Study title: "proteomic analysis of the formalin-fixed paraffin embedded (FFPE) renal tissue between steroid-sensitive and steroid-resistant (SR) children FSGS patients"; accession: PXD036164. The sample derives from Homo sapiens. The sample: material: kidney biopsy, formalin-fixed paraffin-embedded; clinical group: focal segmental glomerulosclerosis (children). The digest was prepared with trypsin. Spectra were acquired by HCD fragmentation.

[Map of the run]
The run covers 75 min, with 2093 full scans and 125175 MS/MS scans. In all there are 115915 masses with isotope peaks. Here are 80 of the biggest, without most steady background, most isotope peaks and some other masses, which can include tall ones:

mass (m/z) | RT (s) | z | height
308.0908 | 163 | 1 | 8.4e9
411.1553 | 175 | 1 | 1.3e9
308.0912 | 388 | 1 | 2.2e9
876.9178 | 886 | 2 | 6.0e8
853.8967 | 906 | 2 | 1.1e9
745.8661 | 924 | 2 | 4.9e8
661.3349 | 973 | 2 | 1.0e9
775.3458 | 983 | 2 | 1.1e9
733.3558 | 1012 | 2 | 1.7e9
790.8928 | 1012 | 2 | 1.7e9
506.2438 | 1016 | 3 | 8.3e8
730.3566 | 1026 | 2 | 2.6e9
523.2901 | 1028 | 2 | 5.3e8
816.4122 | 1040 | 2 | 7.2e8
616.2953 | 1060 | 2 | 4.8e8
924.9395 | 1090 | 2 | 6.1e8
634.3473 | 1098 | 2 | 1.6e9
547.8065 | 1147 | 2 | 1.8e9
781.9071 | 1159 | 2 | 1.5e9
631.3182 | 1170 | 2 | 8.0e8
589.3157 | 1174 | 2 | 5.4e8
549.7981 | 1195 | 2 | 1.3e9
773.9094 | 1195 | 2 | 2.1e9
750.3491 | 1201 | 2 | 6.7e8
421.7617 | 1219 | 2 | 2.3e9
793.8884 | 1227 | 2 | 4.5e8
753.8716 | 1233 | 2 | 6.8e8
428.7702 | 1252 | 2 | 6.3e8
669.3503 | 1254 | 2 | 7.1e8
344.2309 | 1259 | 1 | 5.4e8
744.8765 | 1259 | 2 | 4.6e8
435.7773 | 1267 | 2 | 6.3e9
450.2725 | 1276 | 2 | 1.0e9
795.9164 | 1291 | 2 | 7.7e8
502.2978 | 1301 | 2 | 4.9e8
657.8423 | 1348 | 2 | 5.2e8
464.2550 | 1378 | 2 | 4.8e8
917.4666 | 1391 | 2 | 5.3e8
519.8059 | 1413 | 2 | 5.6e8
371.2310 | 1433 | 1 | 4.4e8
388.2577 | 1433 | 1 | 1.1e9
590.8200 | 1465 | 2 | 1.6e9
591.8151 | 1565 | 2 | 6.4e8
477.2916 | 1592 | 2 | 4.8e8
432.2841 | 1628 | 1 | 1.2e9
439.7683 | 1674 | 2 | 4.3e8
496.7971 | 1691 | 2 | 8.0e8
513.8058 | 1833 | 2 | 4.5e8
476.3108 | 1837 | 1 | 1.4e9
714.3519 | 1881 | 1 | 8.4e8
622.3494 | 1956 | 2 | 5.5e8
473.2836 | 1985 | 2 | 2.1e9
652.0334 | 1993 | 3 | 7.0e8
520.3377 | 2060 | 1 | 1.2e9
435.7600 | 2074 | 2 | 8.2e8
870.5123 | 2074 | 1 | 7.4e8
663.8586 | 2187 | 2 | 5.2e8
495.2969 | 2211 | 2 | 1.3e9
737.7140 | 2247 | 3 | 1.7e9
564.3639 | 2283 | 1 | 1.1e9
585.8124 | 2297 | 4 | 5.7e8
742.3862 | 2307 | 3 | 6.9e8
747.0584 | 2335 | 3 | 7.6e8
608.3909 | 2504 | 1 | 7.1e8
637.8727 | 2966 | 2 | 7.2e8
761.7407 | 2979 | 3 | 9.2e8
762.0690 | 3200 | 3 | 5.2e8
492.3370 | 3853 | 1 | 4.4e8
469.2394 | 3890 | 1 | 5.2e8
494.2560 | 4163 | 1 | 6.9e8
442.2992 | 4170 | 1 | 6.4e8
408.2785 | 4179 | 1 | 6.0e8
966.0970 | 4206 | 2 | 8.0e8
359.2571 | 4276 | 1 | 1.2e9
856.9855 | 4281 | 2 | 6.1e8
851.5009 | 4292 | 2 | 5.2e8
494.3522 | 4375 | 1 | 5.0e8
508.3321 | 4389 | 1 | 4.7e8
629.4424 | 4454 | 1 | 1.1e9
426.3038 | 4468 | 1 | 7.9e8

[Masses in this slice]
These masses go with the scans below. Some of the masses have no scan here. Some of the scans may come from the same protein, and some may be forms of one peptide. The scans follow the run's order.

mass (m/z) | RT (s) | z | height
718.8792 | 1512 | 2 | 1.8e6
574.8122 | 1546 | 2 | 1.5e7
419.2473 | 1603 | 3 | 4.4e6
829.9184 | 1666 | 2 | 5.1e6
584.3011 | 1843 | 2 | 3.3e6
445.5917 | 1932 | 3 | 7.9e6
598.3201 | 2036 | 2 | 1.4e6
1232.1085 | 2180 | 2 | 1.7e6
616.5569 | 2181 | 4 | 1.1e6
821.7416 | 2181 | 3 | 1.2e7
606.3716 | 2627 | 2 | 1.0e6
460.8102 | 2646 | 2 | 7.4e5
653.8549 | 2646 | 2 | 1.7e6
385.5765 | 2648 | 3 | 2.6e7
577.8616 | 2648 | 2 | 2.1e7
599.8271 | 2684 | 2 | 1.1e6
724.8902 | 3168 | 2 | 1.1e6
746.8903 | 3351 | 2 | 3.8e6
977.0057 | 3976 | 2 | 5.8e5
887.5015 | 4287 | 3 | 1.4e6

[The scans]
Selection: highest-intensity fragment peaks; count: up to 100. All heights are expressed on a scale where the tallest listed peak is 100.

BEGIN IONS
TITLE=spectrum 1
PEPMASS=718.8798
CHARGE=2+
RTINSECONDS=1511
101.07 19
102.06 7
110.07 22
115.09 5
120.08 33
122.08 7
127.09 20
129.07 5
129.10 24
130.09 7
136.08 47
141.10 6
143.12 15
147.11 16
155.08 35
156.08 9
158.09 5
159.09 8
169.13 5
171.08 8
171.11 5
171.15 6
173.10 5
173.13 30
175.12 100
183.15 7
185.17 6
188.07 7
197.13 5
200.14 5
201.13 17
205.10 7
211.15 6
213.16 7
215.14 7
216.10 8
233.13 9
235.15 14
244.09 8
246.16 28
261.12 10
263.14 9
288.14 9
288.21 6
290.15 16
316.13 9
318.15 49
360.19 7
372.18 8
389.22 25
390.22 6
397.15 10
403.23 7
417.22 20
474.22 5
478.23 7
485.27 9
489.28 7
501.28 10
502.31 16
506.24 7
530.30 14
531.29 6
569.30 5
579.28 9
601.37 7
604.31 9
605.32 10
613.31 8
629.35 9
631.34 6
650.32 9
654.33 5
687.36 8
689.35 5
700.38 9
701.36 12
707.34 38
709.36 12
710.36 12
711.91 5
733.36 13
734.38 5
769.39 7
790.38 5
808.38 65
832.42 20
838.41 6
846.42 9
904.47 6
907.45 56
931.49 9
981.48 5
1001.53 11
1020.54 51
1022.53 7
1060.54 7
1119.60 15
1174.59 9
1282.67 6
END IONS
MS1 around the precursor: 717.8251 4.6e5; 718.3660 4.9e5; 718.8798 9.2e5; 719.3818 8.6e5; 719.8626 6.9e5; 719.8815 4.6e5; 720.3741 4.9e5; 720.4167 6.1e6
Peak assignments:
- y1, 175.12
- y2, 290.15
- y4, 478.23
- y5, 579.28
- y7, 707.34
- y8, 808.38
- y9, 907.45
- y10, 1020.54
- y12, 1282.67
- b2, 155.08
- b3, 318.15
- b4, 417.22
- b5, 530.30
- y1-NH3, 158.09
- y8-H2O, 790.38
- a2, 127.09
- a4, 389.22
- prec-NH3^2, 710.36
- int GA-CO, 101.07
- int GA, 129.07
- int VT-CO, 173.13
- int VL-CO, 185.17
- int VT, 201.13
- int VL, 213.16
- int PY-CO, 233.13
- int PY, 261.12
- int YV, 263.14
- int PYV, 360.19
- immonium Y, 136.08
Candidates:
* GPYVLVTGATSTDR | very strong, 99%

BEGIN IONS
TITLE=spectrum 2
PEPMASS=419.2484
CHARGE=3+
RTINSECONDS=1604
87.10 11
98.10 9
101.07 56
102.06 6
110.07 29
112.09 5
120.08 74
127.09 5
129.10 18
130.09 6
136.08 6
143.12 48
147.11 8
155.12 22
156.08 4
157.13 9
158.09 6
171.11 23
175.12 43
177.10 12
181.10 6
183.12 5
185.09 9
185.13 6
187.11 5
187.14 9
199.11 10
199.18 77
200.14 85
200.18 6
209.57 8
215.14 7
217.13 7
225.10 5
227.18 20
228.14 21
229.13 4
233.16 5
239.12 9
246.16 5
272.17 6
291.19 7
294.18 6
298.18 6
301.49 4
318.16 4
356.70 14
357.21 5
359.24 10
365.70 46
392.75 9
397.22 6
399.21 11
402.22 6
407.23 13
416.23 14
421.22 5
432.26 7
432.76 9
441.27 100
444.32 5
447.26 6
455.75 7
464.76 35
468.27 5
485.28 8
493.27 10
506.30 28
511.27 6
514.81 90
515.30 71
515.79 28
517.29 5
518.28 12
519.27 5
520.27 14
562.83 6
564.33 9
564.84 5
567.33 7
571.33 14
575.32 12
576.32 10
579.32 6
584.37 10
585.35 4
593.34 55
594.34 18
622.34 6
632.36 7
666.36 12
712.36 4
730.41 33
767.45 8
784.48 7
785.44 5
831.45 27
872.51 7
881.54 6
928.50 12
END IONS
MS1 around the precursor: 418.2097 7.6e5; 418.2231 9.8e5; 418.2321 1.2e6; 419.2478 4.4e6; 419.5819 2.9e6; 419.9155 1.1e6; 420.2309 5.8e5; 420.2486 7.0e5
Peak assignments:
- y1, 175.12
- y2, 246.16
- y3, 359.24
- y4, 506.30
- y5, 593.34
- y6, 730.41
- y6^2, 365.70
- y7, 831.45
- y7^2, 416.23
- y8, 928.50
- y8^2, 464.76
- b2, 227.18
- y1-NH3, 158.09
- y2-NH3, 229.13
- y5-H2O, 575.32
- y5-NH3, 576.32
- y6-H2O^2, 356.70
- y7-H2O^2, 407.23
- y8-H2O^2, 455.75
- y10-H2O^2, 562.83
- a2, 199.18
- immonium H, 110.07
- immonium R-NH3, 112.09
- immonium F, 120.08
Candidates:
* LLTPTHSFLAR | very strong, 99%

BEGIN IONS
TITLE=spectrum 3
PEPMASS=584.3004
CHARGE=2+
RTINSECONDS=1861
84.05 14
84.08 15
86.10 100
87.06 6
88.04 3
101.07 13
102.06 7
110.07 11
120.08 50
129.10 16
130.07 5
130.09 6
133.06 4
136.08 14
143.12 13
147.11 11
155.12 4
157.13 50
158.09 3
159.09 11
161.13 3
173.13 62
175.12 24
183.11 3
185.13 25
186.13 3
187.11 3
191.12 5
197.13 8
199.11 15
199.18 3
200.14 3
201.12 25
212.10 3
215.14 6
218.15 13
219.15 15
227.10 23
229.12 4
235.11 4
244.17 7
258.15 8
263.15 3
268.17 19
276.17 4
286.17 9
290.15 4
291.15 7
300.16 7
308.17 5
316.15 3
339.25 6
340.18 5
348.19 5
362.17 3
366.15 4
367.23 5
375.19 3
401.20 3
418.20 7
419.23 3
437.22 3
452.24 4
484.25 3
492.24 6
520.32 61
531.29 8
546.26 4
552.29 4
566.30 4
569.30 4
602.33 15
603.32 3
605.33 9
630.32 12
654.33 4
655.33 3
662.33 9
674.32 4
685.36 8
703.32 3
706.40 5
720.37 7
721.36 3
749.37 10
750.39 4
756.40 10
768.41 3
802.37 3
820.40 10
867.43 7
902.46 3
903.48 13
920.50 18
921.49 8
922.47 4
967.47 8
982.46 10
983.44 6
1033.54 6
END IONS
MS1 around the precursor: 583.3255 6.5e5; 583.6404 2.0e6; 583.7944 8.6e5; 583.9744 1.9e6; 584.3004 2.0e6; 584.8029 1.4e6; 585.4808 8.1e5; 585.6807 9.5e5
Peak assignments:
- y1, 175.12
- y2, 290.15
- y3, 418.20
- y4, 531.29
- y5, 602.33
- y6, 749.37
- y6^2, 375.19
- y7, 820.40
- y8, 967.47
- b2, 201.12
- b3, 348.19
- b4, 419.23
- b7, 750.39
- y1-NH3, 158.09
- y6-CH4SO, 685.36
- y7-CH4SO, 756.40
- b2-H2O, 183.11
- a2, 173.13
- immonium Q-NH3, 84.05
- immonium L/I, 86.10
- immonium D, 88.04
- immonium Q, 101.07
- immonium F, 120.08
Candidates:
* SIFAM[Oxidation]ALQDR | very strong, 99%

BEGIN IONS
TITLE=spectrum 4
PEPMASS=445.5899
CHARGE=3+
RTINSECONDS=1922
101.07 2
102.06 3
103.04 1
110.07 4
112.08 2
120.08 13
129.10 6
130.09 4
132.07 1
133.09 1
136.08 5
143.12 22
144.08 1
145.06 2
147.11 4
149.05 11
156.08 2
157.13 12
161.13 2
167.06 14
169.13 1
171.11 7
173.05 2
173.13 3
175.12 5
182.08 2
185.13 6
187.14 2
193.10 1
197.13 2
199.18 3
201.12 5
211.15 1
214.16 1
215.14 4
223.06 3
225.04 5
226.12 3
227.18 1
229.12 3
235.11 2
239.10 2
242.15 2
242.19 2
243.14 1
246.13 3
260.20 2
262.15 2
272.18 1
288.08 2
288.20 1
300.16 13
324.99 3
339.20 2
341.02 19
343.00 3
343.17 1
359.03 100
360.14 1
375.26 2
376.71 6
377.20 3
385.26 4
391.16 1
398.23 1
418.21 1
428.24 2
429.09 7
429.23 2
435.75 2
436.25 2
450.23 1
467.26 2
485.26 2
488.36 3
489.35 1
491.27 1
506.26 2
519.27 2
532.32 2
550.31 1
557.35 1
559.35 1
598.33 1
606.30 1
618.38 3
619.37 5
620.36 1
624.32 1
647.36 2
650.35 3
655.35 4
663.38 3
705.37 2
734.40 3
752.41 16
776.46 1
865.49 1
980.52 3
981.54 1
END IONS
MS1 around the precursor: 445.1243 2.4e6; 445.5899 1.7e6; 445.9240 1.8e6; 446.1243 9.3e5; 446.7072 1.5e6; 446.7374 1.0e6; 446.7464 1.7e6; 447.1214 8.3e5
Peak assignments:
- y1, 147.11
- y5, 598.33
- y6, 655.35
- y7, 752.41
- y7^2, 376.71
- y8, 865.49
- y9, 980.52
- b2, 171.11
- b3, 242.15
- y1-H2O, 129.10
- y1-NH3, 130.09
- y7-H2O, 734.40
- a2, 143.12
- a3, 214.16
- immonium H, 110.07
Candidates:
* AVAIDLPGLGH[Carbamidomethyl]SK | moderate, 70%

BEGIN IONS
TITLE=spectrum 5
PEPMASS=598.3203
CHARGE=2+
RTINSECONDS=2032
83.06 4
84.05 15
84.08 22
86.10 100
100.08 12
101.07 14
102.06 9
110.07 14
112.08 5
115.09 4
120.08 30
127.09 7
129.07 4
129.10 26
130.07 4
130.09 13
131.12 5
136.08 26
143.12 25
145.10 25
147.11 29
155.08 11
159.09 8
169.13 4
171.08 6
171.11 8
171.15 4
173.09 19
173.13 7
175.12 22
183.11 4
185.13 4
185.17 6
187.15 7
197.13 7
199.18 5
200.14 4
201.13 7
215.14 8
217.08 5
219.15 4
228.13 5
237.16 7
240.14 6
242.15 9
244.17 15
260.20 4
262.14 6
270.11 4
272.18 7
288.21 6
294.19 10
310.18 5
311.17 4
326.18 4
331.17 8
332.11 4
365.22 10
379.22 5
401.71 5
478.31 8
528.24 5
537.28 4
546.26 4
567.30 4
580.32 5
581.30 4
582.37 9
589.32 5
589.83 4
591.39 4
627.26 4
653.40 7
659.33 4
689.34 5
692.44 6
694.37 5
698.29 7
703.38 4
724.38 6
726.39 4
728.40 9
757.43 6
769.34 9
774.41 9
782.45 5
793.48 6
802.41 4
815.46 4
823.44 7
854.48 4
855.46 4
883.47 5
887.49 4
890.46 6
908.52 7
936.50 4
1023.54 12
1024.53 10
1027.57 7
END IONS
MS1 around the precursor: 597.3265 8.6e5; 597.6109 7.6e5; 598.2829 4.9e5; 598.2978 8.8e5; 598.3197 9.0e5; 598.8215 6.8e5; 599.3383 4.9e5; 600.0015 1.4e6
Peak assignments:
- y1, 147.11
- y2, 294.19
- y3, 365.22
- y4, 478.31
- y5, 591.39
- y6, 692.44
- y7, 793.48
- y8, 908.52
- y9, 1023.54
- b2, 173.09
- y1-H2O, 129.10
- y1-NH3, 130.09
- b2-H2O, 155.08
- b3-H2O, 270.11
- a2, 145.10
- prec-H2O^2, 589.32
- int TDD, 332.11
- immonium K-NH3, 84.08
- immonium L/I, 86.10
- immonium F, 120.08
Candidates:
* ATDDTTLLAFK | very strong, 99%

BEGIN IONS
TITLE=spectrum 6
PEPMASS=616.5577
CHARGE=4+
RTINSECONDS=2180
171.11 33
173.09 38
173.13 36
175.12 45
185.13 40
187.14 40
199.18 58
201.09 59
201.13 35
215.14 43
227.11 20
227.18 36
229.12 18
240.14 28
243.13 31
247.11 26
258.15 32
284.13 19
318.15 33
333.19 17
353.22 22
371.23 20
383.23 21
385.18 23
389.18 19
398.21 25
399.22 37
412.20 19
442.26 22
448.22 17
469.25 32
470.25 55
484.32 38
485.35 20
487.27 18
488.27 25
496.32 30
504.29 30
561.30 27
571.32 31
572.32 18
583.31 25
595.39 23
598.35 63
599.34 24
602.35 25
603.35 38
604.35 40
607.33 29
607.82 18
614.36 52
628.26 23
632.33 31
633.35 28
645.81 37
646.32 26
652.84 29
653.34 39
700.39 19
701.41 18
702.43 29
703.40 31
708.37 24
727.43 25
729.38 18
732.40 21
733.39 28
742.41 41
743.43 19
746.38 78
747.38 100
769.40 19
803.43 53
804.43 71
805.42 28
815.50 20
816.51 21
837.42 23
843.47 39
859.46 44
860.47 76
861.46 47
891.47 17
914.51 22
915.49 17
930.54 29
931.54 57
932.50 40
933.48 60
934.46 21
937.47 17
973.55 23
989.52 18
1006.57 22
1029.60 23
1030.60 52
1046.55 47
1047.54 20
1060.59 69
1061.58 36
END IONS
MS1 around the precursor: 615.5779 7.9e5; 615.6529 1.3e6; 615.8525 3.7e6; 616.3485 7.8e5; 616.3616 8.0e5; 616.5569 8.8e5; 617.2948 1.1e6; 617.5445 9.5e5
Peak assignments:
- y7, 861.46
- y8, 989.52
- y9, 1046.55
- y11^2, 645.81
- b4, 383.23
- b5, 496.32
- b6, 595.39
- a2, 171.11
Candidates:
* TPALIVYGDQDPM[Oxidation]GQTSFEHLK | strong, 90%

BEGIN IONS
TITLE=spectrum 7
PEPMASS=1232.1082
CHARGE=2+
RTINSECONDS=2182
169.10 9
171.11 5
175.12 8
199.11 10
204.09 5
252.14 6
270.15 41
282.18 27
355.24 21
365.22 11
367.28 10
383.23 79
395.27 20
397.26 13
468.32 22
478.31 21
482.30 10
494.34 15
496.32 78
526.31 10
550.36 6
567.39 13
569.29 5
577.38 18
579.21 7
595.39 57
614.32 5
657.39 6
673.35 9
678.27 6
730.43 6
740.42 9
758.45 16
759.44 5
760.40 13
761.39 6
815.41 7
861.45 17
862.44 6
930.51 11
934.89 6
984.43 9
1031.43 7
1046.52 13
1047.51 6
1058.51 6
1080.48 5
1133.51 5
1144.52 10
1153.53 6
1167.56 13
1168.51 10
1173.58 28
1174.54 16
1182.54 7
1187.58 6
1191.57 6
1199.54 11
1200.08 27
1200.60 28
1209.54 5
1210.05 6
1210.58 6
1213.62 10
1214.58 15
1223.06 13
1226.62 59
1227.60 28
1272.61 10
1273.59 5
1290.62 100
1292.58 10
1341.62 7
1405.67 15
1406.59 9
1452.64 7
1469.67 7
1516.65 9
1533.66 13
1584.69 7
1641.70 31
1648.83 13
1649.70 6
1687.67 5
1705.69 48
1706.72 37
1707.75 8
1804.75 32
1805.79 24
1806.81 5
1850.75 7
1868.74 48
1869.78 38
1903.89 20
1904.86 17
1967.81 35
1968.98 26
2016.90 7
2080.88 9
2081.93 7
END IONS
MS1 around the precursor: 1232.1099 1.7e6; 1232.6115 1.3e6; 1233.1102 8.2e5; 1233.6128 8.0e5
Same neutral mass as scan 6, in a different charge state and at about the same time. The peaks in common include scan 6's b4, b5, b6 and y7.
Peak assignments:
- y3, 397.26
- y4, 526.31
- y5, 673.35
- y6, 760.40
- y7, 861.45
- y9, 1046.52
- y11, 1290.62
- y17^2, 984.43
- b2, 199.11
- b3, 270.15
- b4, 383.23
- b5, 496.32
- b6, 595.39
- b7, 758.45
- b9, 930.51
- b11, 1173.58
- y11-CH4SO, 1226.62
- y11-H2O, 1272.61
- y11-NH3, 1273.59
- y13-NH3, 1516.65
- y17-CH4SO, 1903.89
- b3-H2O, 252.14
- b4-H2O, 365.22
- b5-H2O, 478.31
- b6-H2O, 577.38
- a2, 171.11
- a4, 355.24
- a5, 468.32
- a6, 567.39
- int PAL, 282.18
- int PALI, 395.27
Candidates:
* TPALIVYGDQDPM[Oxidation]GQTSFEHLK | very strong, 99%

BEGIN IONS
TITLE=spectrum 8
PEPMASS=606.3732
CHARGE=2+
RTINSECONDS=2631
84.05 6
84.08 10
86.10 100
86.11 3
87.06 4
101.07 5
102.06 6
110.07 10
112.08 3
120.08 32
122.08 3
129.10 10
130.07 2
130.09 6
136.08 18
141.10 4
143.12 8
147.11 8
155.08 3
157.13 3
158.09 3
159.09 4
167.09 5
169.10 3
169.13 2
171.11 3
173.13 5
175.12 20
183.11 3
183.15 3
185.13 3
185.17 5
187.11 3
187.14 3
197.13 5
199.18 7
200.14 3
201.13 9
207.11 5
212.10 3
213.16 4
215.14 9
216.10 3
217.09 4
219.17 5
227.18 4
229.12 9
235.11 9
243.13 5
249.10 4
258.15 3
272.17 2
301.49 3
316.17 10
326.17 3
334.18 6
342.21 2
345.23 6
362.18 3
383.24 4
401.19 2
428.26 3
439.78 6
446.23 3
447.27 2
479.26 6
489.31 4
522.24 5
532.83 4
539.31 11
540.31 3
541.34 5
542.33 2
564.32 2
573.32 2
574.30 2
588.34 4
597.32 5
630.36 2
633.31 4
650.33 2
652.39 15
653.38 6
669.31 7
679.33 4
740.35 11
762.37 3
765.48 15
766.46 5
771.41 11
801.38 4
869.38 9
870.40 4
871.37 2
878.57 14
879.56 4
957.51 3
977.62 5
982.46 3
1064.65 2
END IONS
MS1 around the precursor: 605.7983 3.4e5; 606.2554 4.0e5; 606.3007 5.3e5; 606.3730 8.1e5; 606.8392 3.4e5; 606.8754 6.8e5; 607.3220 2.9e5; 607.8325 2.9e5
Peak assignments:
- y1, 175.12
- y3, 345.23
- y4, 539.31
- y5, 652.39
- y6, 765.48
- y6^2, 383.24
- y7, 878.57
- y7^2, 439.78
- y8, 977.62
- y8^2, 489.31
- y9, 1064.65
- y9^2, 532.83
- b2, 235.11
- b3, 334.18
- b4, 447.27
- y1-NH3, 158.09
- b2-H2O, 217.09
- b3-H2O, 316.17
- b5-H2O, 542.33
- a2, 207.11
- int GI-CO, 143.12
- int SV-H2O, 169.10
- int GI, 171.11
- int VL-CO, 185.17
- int SV, 187.11
- int LL-CO, 199.18
- int VL, 213.16
- int LL, 227.18
- immonium L/I, 86.10
- immonium H, 110.07
- immonium F, 120.08
Candidates:
* FSVLLLH[Carbamidomethyl]GIR | moderate, 75%

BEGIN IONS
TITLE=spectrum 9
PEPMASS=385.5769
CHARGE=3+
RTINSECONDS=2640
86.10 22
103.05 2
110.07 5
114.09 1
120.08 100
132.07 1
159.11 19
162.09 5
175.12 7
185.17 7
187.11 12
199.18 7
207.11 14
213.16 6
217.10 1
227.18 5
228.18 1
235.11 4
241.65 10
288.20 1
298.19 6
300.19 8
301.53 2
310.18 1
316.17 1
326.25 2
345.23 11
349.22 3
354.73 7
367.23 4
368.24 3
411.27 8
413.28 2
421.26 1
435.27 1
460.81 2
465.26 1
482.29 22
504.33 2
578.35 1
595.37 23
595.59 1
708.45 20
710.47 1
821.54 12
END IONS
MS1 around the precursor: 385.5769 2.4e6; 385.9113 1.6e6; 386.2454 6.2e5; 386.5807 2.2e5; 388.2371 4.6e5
Peak assignments:
- y1, 175.12
- y2, 288.20
- y3, 345.23
- y4, 482.29
- y4^2, 241.65
- y5, 595.37
- y5^2, 298.19
- y6, 708.45
- y6^2, 354.73
- y7, 821.54
- y7^2, 411.27
- y8^2, 460.81
- b2, 235.11
- y4-NH3, 465.26
- b2-H2O, 217.10
- b3-H2O, 316.17
- a2, 207.11
- int SV-CO, 159.11
- int VL-CO, 185.17
- int SV, 187.11
- int LL-CO, 199.18
- int VL, 213.16
- int LL, 227.18
- int SVL, 300.19
- int VLL, 326.25
- immonium L/I, 86.10
- immonium H, 110.07
- immonium F, 120.08
Candidates:
* FSVLLLHGIR | very strong, 99%

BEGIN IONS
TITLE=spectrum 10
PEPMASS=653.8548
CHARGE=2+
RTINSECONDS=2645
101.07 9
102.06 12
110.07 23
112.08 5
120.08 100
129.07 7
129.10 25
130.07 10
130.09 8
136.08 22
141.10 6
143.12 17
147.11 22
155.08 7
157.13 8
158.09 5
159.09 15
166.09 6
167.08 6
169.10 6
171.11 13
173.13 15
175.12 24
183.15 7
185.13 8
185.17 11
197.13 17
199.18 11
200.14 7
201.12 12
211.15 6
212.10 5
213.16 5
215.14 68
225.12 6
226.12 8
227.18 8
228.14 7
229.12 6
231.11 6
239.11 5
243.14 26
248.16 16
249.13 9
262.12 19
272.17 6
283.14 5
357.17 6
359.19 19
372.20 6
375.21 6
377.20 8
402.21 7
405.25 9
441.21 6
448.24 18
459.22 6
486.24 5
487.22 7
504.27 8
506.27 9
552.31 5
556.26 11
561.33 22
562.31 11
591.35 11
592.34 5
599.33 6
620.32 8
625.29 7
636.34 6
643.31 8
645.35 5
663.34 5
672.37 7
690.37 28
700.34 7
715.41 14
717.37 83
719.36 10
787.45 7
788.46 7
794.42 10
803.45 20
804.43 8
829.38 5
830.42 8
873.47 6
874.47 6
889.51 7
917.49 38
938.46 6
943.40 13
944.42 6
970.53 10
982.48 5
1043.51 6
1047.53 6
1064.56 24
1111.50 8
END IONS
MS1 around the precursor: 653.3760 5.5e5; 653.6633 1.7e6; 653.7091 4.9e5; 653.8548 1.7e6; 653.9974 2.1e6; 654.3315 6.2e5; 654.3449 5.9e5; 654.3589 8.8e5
Peak assignments:
- y1, 147.11
- y2, 248.16
- y3, 377.20
- y4, 448.24
- y5, 561.33
- y6, 690.37
- y7, 803.45
- y8, 917.49
- y9, 1064.56
- b2, 243.14
- y1-H2O, 129.10
- y1-NH3, 130.09
- y3-H2O, 359.19
- y6-H2O, 672.37
- y9-NH3, 1047.53
- b2-H2O, 225.12
- b3-H2O, 372.20
- b4-H2O, 486.24
- b4-NH3, 487.22
- b5-H2O, 599.33
- a1, 102.06
- a2, 215.14
- prec-NH3^2, 645.35
- int IFN, 375.21
- immonium F, 120.08
Candidates:
* EIFNLELAETK | very strong, 99%
Apparently also in the isolation window: HTAM[Oxidation]VSWGGVSIPNSPFR [z=3] - y1 175.12, b2 239.11, y4 506.27, b5 556.26, y5 620.32, y6 717.37, b7 829.38

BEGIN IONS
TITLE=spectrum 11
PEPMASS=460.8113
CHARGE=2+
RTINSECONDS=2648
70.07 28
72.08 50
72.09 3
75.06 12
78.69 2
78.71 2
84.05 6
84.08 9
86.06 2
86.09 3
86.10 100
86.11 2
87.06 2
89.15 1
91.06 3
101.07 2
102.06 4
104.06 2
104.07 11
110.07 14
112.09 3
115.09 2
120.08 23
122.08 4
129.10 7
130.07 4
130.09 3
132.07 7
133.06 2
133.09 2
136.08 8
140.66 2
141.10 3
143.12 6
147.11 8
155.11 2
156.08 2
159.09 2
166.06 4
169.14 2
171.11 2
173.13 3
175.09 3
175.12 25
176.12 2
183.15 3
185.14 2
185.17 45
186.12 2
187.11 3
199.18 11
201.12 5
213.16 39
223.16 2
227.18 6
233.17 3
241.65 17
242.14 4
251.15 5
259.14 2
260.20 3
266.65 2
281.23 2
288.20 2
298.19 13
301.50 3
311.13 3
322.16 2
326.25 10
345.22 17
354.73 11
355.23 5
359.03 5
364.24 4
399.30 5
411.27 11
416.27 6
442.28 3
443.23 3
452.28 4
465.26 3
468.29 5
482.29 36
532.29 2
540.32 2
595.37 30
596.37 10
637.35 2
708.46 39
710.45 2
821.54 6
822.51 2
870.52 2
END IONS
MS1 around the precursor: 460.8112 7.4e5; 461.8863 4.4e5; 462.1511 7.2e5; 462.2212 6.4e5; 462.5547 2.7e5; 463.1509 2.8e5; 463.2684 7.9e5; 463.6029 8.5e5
Relative to scan 9, the neutral mass is about 234.10 Da lighter. The peaks in common include scan 9's y4, y4^2, y5, y5^2, y6, y6^2, y7 and y7^2.
Peak assignments:
- y1, 175.12
- y2, 288.20
- y3, 345.22
- y4, 482.29
- y4^2, 241.65
- y5, 595.37
- y5^2, 298.19
- y6, 708.46
- y6^2, 354.73
- y7, 821.54
- y7^2, 411.27
- b2, 213.16
- b3, 326.25
- y4-NH3, 465.26
- a2, 185.17
- int GI-CO, 143.12
- int GI, 171.11
- int LL-CO, 199.18
- int LH-CO, 223.16
- int LL, 227.18
- int LH, 251.15
- int LLH, 364.24
- immonium V, 72.08
- immonium L/I, 86.10
- immonium H, 110.07
- immonium R-NH3, 112.09
Candidates:
* VLLLHGIR | very strong, 99%

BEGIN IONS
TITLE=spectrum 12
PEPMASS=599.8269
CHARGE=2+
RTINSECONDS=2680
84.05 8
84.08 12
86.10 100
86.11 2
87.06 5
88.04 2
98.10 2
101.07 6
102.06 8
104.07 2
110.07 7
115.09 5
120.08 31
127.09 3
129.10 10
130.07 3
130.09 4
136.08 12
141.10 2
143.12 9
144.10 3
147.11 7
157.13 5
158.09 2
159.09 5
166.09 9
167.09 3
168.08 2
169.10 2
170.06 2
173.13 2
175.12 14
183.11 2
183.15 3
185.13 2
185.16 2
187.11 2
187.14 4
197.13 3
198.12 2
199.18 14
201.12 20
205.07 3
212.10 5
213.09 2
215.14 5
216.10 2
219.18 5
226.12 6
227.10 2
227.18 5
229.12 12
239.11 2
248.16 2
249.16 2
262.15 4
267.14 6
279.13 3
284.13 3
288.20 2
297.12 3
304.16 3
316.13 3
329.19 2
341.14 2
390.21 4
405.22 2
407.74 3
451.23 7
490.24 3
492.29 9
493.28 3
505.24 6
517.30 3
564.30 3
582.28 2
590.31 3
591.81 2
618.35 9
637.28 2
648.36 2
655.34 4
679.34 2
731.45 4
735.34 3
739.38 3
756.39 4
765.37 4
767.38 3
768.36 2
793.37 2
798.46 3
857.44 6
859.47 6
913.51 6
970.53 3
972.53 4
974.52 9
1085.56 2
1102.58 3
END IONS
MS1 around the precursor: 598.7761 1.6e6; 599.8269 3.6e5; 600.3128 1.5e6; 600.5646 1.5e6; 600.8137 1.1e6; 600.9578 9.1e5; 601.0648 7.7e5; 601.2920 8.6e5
Peak assignments:
- y1, 147.11
- y2, 248.16
- y6, 756.39
- y7, 857.44
- y8, 970.53
- b2, 229.12
- y1-H2O, 129.10
- y1-NH3, 130.09
- a1, 88.04
- a2, 201.12
- immonium K-NH3, 84.08
- immonium L/I, 86.10
- immonium F, 120.08
- immonium Y, 136.08
Candidates:
* DLLTTYPFTK | very strong, 99%

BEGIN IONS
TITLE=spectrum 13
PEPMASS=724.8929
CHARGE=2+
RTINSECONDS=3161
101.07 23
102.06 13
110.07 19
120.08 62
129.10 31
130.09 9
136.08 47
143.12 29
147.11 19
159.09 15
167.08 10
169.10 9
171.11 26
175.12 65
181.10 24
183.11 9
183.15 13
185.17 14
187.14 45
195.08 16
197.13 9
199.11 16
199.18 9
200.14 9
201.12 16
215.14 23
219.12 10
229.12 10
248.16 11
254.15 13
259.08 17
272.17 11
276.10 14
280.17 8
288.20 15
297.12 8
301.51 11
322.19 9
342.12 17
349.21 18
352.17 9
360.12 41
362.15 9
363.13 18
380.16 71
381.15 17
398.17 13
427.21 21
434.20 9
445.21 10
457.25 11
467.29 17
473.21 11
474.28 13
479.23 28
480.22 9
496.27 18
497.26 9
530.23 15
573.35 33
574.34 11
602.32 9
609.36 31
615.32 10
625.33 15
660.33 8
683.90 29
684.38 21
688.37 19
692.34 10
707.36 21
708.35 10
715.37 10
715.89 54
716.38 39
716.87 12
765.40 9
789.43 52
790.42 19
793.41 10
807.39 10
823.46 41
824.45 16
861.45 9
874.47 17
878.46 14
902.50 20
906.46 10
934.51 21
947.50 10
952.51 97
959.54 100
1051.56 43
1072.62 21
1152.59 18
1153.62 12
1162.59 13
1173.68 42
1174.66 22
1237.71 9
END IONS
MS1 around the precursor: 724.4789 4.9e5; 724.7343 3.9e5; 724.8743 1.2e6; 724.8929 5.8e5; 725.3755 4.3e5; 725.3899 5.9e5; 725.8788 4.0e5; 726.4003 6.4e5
Peak assignments:
- y1, 175.12
- y2, 288.20
- y3, 474.28
- y4, 573.35
- y5, 688.37
- y6, 789.43
- y7, 902.50
- y8, 959.54
- y9, 1072.62
- y10, 1173.68
- b2, 276.10
- b6, 660.33
- y3-NH3, 457.25
- b2-NH3, 259.08
- b3-NH3, 360.12
- b4-NH3, 473.21
- b5-NH3, 530.23
- a1, 101.07
- prec-H2O^2, 715.89
- prec-NH3^2, 716.38
- immonium W, 159.09
Candidates:
* QM[Oxidation]TLGITDVWLR | strong, 90%

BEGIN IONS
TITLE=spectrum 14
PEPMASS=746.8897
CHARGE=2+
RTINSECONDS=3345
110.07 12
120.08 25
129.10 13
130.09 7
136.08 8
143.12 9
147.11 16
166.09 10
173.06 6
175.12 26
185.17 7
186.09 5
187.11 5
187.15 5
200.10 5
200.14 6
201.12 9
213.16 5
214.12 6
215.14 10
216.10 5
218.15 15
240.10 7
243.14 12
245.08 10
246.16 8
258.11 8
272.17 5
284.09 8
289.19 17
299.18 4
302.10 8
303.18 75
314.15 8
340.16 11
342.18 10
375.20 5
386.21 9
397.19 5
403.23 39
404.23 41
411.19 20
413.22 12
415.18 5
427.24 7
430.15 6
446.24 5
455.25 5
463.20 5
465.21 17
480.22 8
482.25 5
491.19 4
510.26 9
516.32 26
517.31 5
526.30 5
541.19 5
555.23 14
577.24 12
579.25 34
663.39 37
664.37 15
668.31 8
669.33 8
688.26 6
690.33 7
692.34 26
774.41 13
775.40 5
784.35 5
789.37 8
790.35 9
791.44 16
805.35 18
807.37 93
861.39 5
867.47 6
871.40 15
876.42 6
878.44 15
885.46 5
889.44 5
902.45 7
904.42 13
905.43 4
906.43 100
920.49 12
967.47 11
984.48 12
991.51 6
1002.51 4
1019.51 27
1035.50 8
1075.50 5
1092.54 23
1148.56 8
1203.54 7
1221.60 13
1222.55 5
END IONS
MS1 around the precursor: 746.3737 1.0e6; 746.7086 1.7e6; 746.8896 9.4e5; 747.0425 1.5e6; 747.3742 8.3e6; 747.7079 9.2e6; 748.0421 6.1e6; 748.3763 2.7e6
Peak assignments:
- y1, 175.12
- y2, 246.16
- y3, 303.18
- y4, 404.23
- y5, 555.23
- y6, 668.31
- y8, 967.47
- b2, 214.12
- b3, 342.18
- b5, 526.30
Candidates:
* VNQAIWLLC[Trioxidation]TGAR | strong, 90%

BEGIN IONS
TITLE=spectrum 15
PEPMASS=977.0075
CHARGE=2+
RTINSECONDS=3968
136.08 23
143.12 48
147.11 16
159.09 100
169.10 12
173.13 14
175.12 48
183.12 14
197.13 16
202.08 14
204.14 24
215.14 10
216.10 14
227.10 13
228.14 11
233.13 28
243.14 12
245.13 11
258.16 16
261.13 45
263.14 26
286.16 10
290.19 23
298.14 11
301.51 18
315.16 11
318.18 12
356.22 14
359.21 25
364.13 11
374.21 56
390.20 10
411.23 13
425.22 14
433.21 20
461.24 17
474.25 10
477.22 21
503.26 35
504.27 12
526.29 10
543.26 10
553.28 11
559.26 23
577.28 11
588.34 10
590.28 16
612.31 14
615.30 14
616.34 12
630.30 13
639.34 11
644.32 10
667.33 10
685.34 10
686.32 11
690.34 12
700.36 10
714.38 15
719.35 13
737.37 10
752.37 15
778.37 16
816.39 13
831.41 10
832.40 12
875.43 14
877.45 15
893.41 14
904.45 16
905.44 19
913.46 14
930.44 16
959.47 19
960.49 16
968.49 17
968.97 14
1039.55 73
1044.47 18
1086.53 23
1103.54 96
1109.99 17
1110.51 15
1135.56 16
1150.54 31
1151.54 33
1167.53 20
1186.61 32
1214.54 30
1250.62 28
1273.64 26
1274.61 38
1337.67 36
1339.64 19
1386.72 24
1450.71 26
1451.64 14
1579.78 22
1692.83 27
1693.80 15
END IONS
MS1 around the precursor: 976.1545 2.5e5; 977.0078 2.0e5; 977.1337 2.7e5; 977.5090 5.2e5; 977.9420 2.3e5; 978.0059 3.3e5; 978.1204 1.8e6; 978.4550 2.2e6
Peak assignments:
- y1, 175.12
- y4, 461.24
- y8, 877.45
- y10, 1103.54
- y11, 1250.62
- y12, 1337.67
- y13, 1450.71
- y14, 1579.78
- b2, 261.13
- b3, 374.21
- b4, 503.26
- b5, 616.34
- y10-CH4SO, 1039.55
- y10-NH3, 1086.53
- b2-CH4SO, 197.13
- a2, 233.13
- a5, 588.34
- prec-NH3^2, 968.49
Candidates:
* M[Oxidation]LLELSFPEVM[Oxidation]GLATNR | very strong, 99%

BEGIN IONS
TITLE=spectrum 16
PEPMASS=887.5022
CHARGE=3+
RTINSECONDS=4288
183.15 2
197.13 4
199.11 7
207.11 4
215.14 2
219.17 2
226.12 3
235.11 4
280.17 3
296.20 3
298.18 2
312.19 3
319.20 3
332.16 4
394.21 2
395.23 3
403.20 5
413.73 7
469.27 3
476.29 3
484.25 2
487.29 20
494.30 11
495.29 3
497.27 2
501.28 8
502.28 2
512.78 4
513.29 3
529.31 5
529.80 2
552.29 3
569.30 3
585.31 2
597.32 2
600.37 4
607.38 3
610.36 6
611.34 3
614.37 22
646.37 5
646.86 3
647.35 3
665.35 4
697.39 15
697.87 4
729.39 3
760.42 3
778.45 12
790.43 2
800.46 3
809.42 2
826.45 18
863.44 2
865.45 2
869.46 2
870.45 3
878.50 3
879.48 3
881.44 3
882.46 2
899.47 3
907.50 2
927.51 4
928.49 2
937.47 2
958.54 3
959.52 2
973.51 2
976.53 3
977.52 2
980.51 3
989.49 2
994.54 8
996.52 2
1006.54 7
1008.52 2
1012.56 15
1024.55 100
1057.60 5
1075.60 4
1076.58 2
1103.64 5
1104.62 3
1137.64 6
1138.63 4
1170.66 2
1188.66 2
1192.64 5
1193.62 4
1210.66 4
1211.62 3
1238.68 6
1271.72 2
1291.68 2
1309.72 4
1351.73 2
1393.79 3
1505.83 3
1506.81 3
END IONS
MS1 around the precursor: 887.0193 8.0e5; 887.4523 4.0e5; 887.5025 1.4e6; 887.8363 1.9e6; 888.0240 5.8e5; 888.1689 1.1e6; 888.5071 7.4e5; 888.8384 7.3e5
Peak assignments:
- y4, 501.28
- y5, 614.37
- y6, 729.39
- y7, 826.45
- y7^2, 413.73
- y8, 927.51
- y9, 1024.55
- y9^2, 512.78
- y10, 1137.64
- y11, 1238.68
- b2, 235.11
- b3, 332.16
- b4, 403.20
- b9, 899.47
- b10, 1012.56
- b12, 1210.66
- b13, 1309.72
- y4-NH3, 484.25
- y7-NH3, 809.42
- y9-H2O, 1006.54
- b9-H2O, 881.44
- b10-H2O, 994.54
- b12-H2O, 1192.64
- b12-NH3, 1193.62
- b15-H2O, 1505.83
- b15-NH3, 1506.81
- a2, 207.11
- int TL-H2O, 197.13
- int PT, 199.11
- int TL, 215.14
- int PQ, 226.12
- int PQGTL, 497.27
- int PQGTLL, 610.36
Candidates:
* SFPAPQGTLLPTVLTLPTPDLPQTR | very strong, 99%

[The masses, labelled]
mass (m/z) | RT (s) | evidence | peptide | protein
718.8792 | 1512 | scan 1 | GPYVLVTGATSTDR | KLHDC7A
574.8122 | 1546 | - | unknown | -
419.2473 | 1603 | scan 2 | LLTPTHSFLAR | MAP7
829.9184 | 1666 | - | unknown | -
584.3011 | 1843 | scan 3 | SIFAM[Oxidation]ALQDR | MYO7B
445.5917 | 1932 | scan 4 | AVAIDLPGLGH[Carbamidomethyl]SK (uncertain) | ABHD14B, if the peptide is right
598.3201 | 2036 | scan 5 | ATDDTTLLAFK | MYO7B
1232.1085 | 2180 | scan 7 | TPALIVYGDQDPM[Oxidation]GQTSFEHLK | ABHD14B
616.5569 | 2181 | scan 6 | TPALIVYGDQDPM[Oxidation]GQTSFEHLK | ABHD14B
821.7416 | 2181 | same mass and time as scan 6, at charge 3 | TPALIVYGDQDPM[Oxidation]GQTSFEHLK | ABHD14B
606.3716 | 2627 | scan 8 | FSVLLLH[Carbamidomethyl]GIR (uncertain) | ABHD14B, if the peptide is right
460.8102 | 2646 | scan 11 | VLLLHGIR | ABHD14B
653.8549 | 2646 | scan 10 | EIFNLELAETK | MYO7B
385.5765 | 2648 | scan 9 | FSVLLLHGIR | ABHD14B
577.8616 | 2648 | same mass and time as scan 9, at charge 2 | FSVLLLHGIR | ABHD14B
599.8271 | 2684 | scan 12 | DLLTTYPFTK | MYO7B
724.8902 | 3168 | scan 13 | QM[Oxidation]TLGITDVWLR | MYO7B
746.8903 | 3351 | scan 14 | VNQAIWLLC[Trioxidation]TGAR | RPS5
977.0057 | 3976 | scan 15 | M[Oxidation]LLELSFPEVM[Oxidation]GLATNR | MYO7B
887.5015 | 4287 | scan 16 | SFPAPQGTLLPTVLTLPTPDLPQTR | KLHDC7A

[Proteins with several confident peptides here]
- Scans 1 and 16: 2 peptides of Kelch domain-containing protein 7A (KLHDC7A, Q5VTJ3). These scans cover residues 102-115 and 752-776 of its 777 residues.
- Scans 3, 5, 10, 12, 13 and 15: 6 peptides of Unconventional myosin-VIIb (MYO7B, Q6PIF6). These scans cover residues 591-601, 722-733, 1445-1461, 1503-1512, 1514-1524 and 2044-2053 of its 2116 residues.
- Scans 6, 7, 9 and 11: 3 peptides of Putative protein-lysine deacylase ABHD14B (ABHD14B, Q96IU4). These scans cover residues 33-42 and 152-173 of its 210 residues. Scans 4 and 8 may belong here too.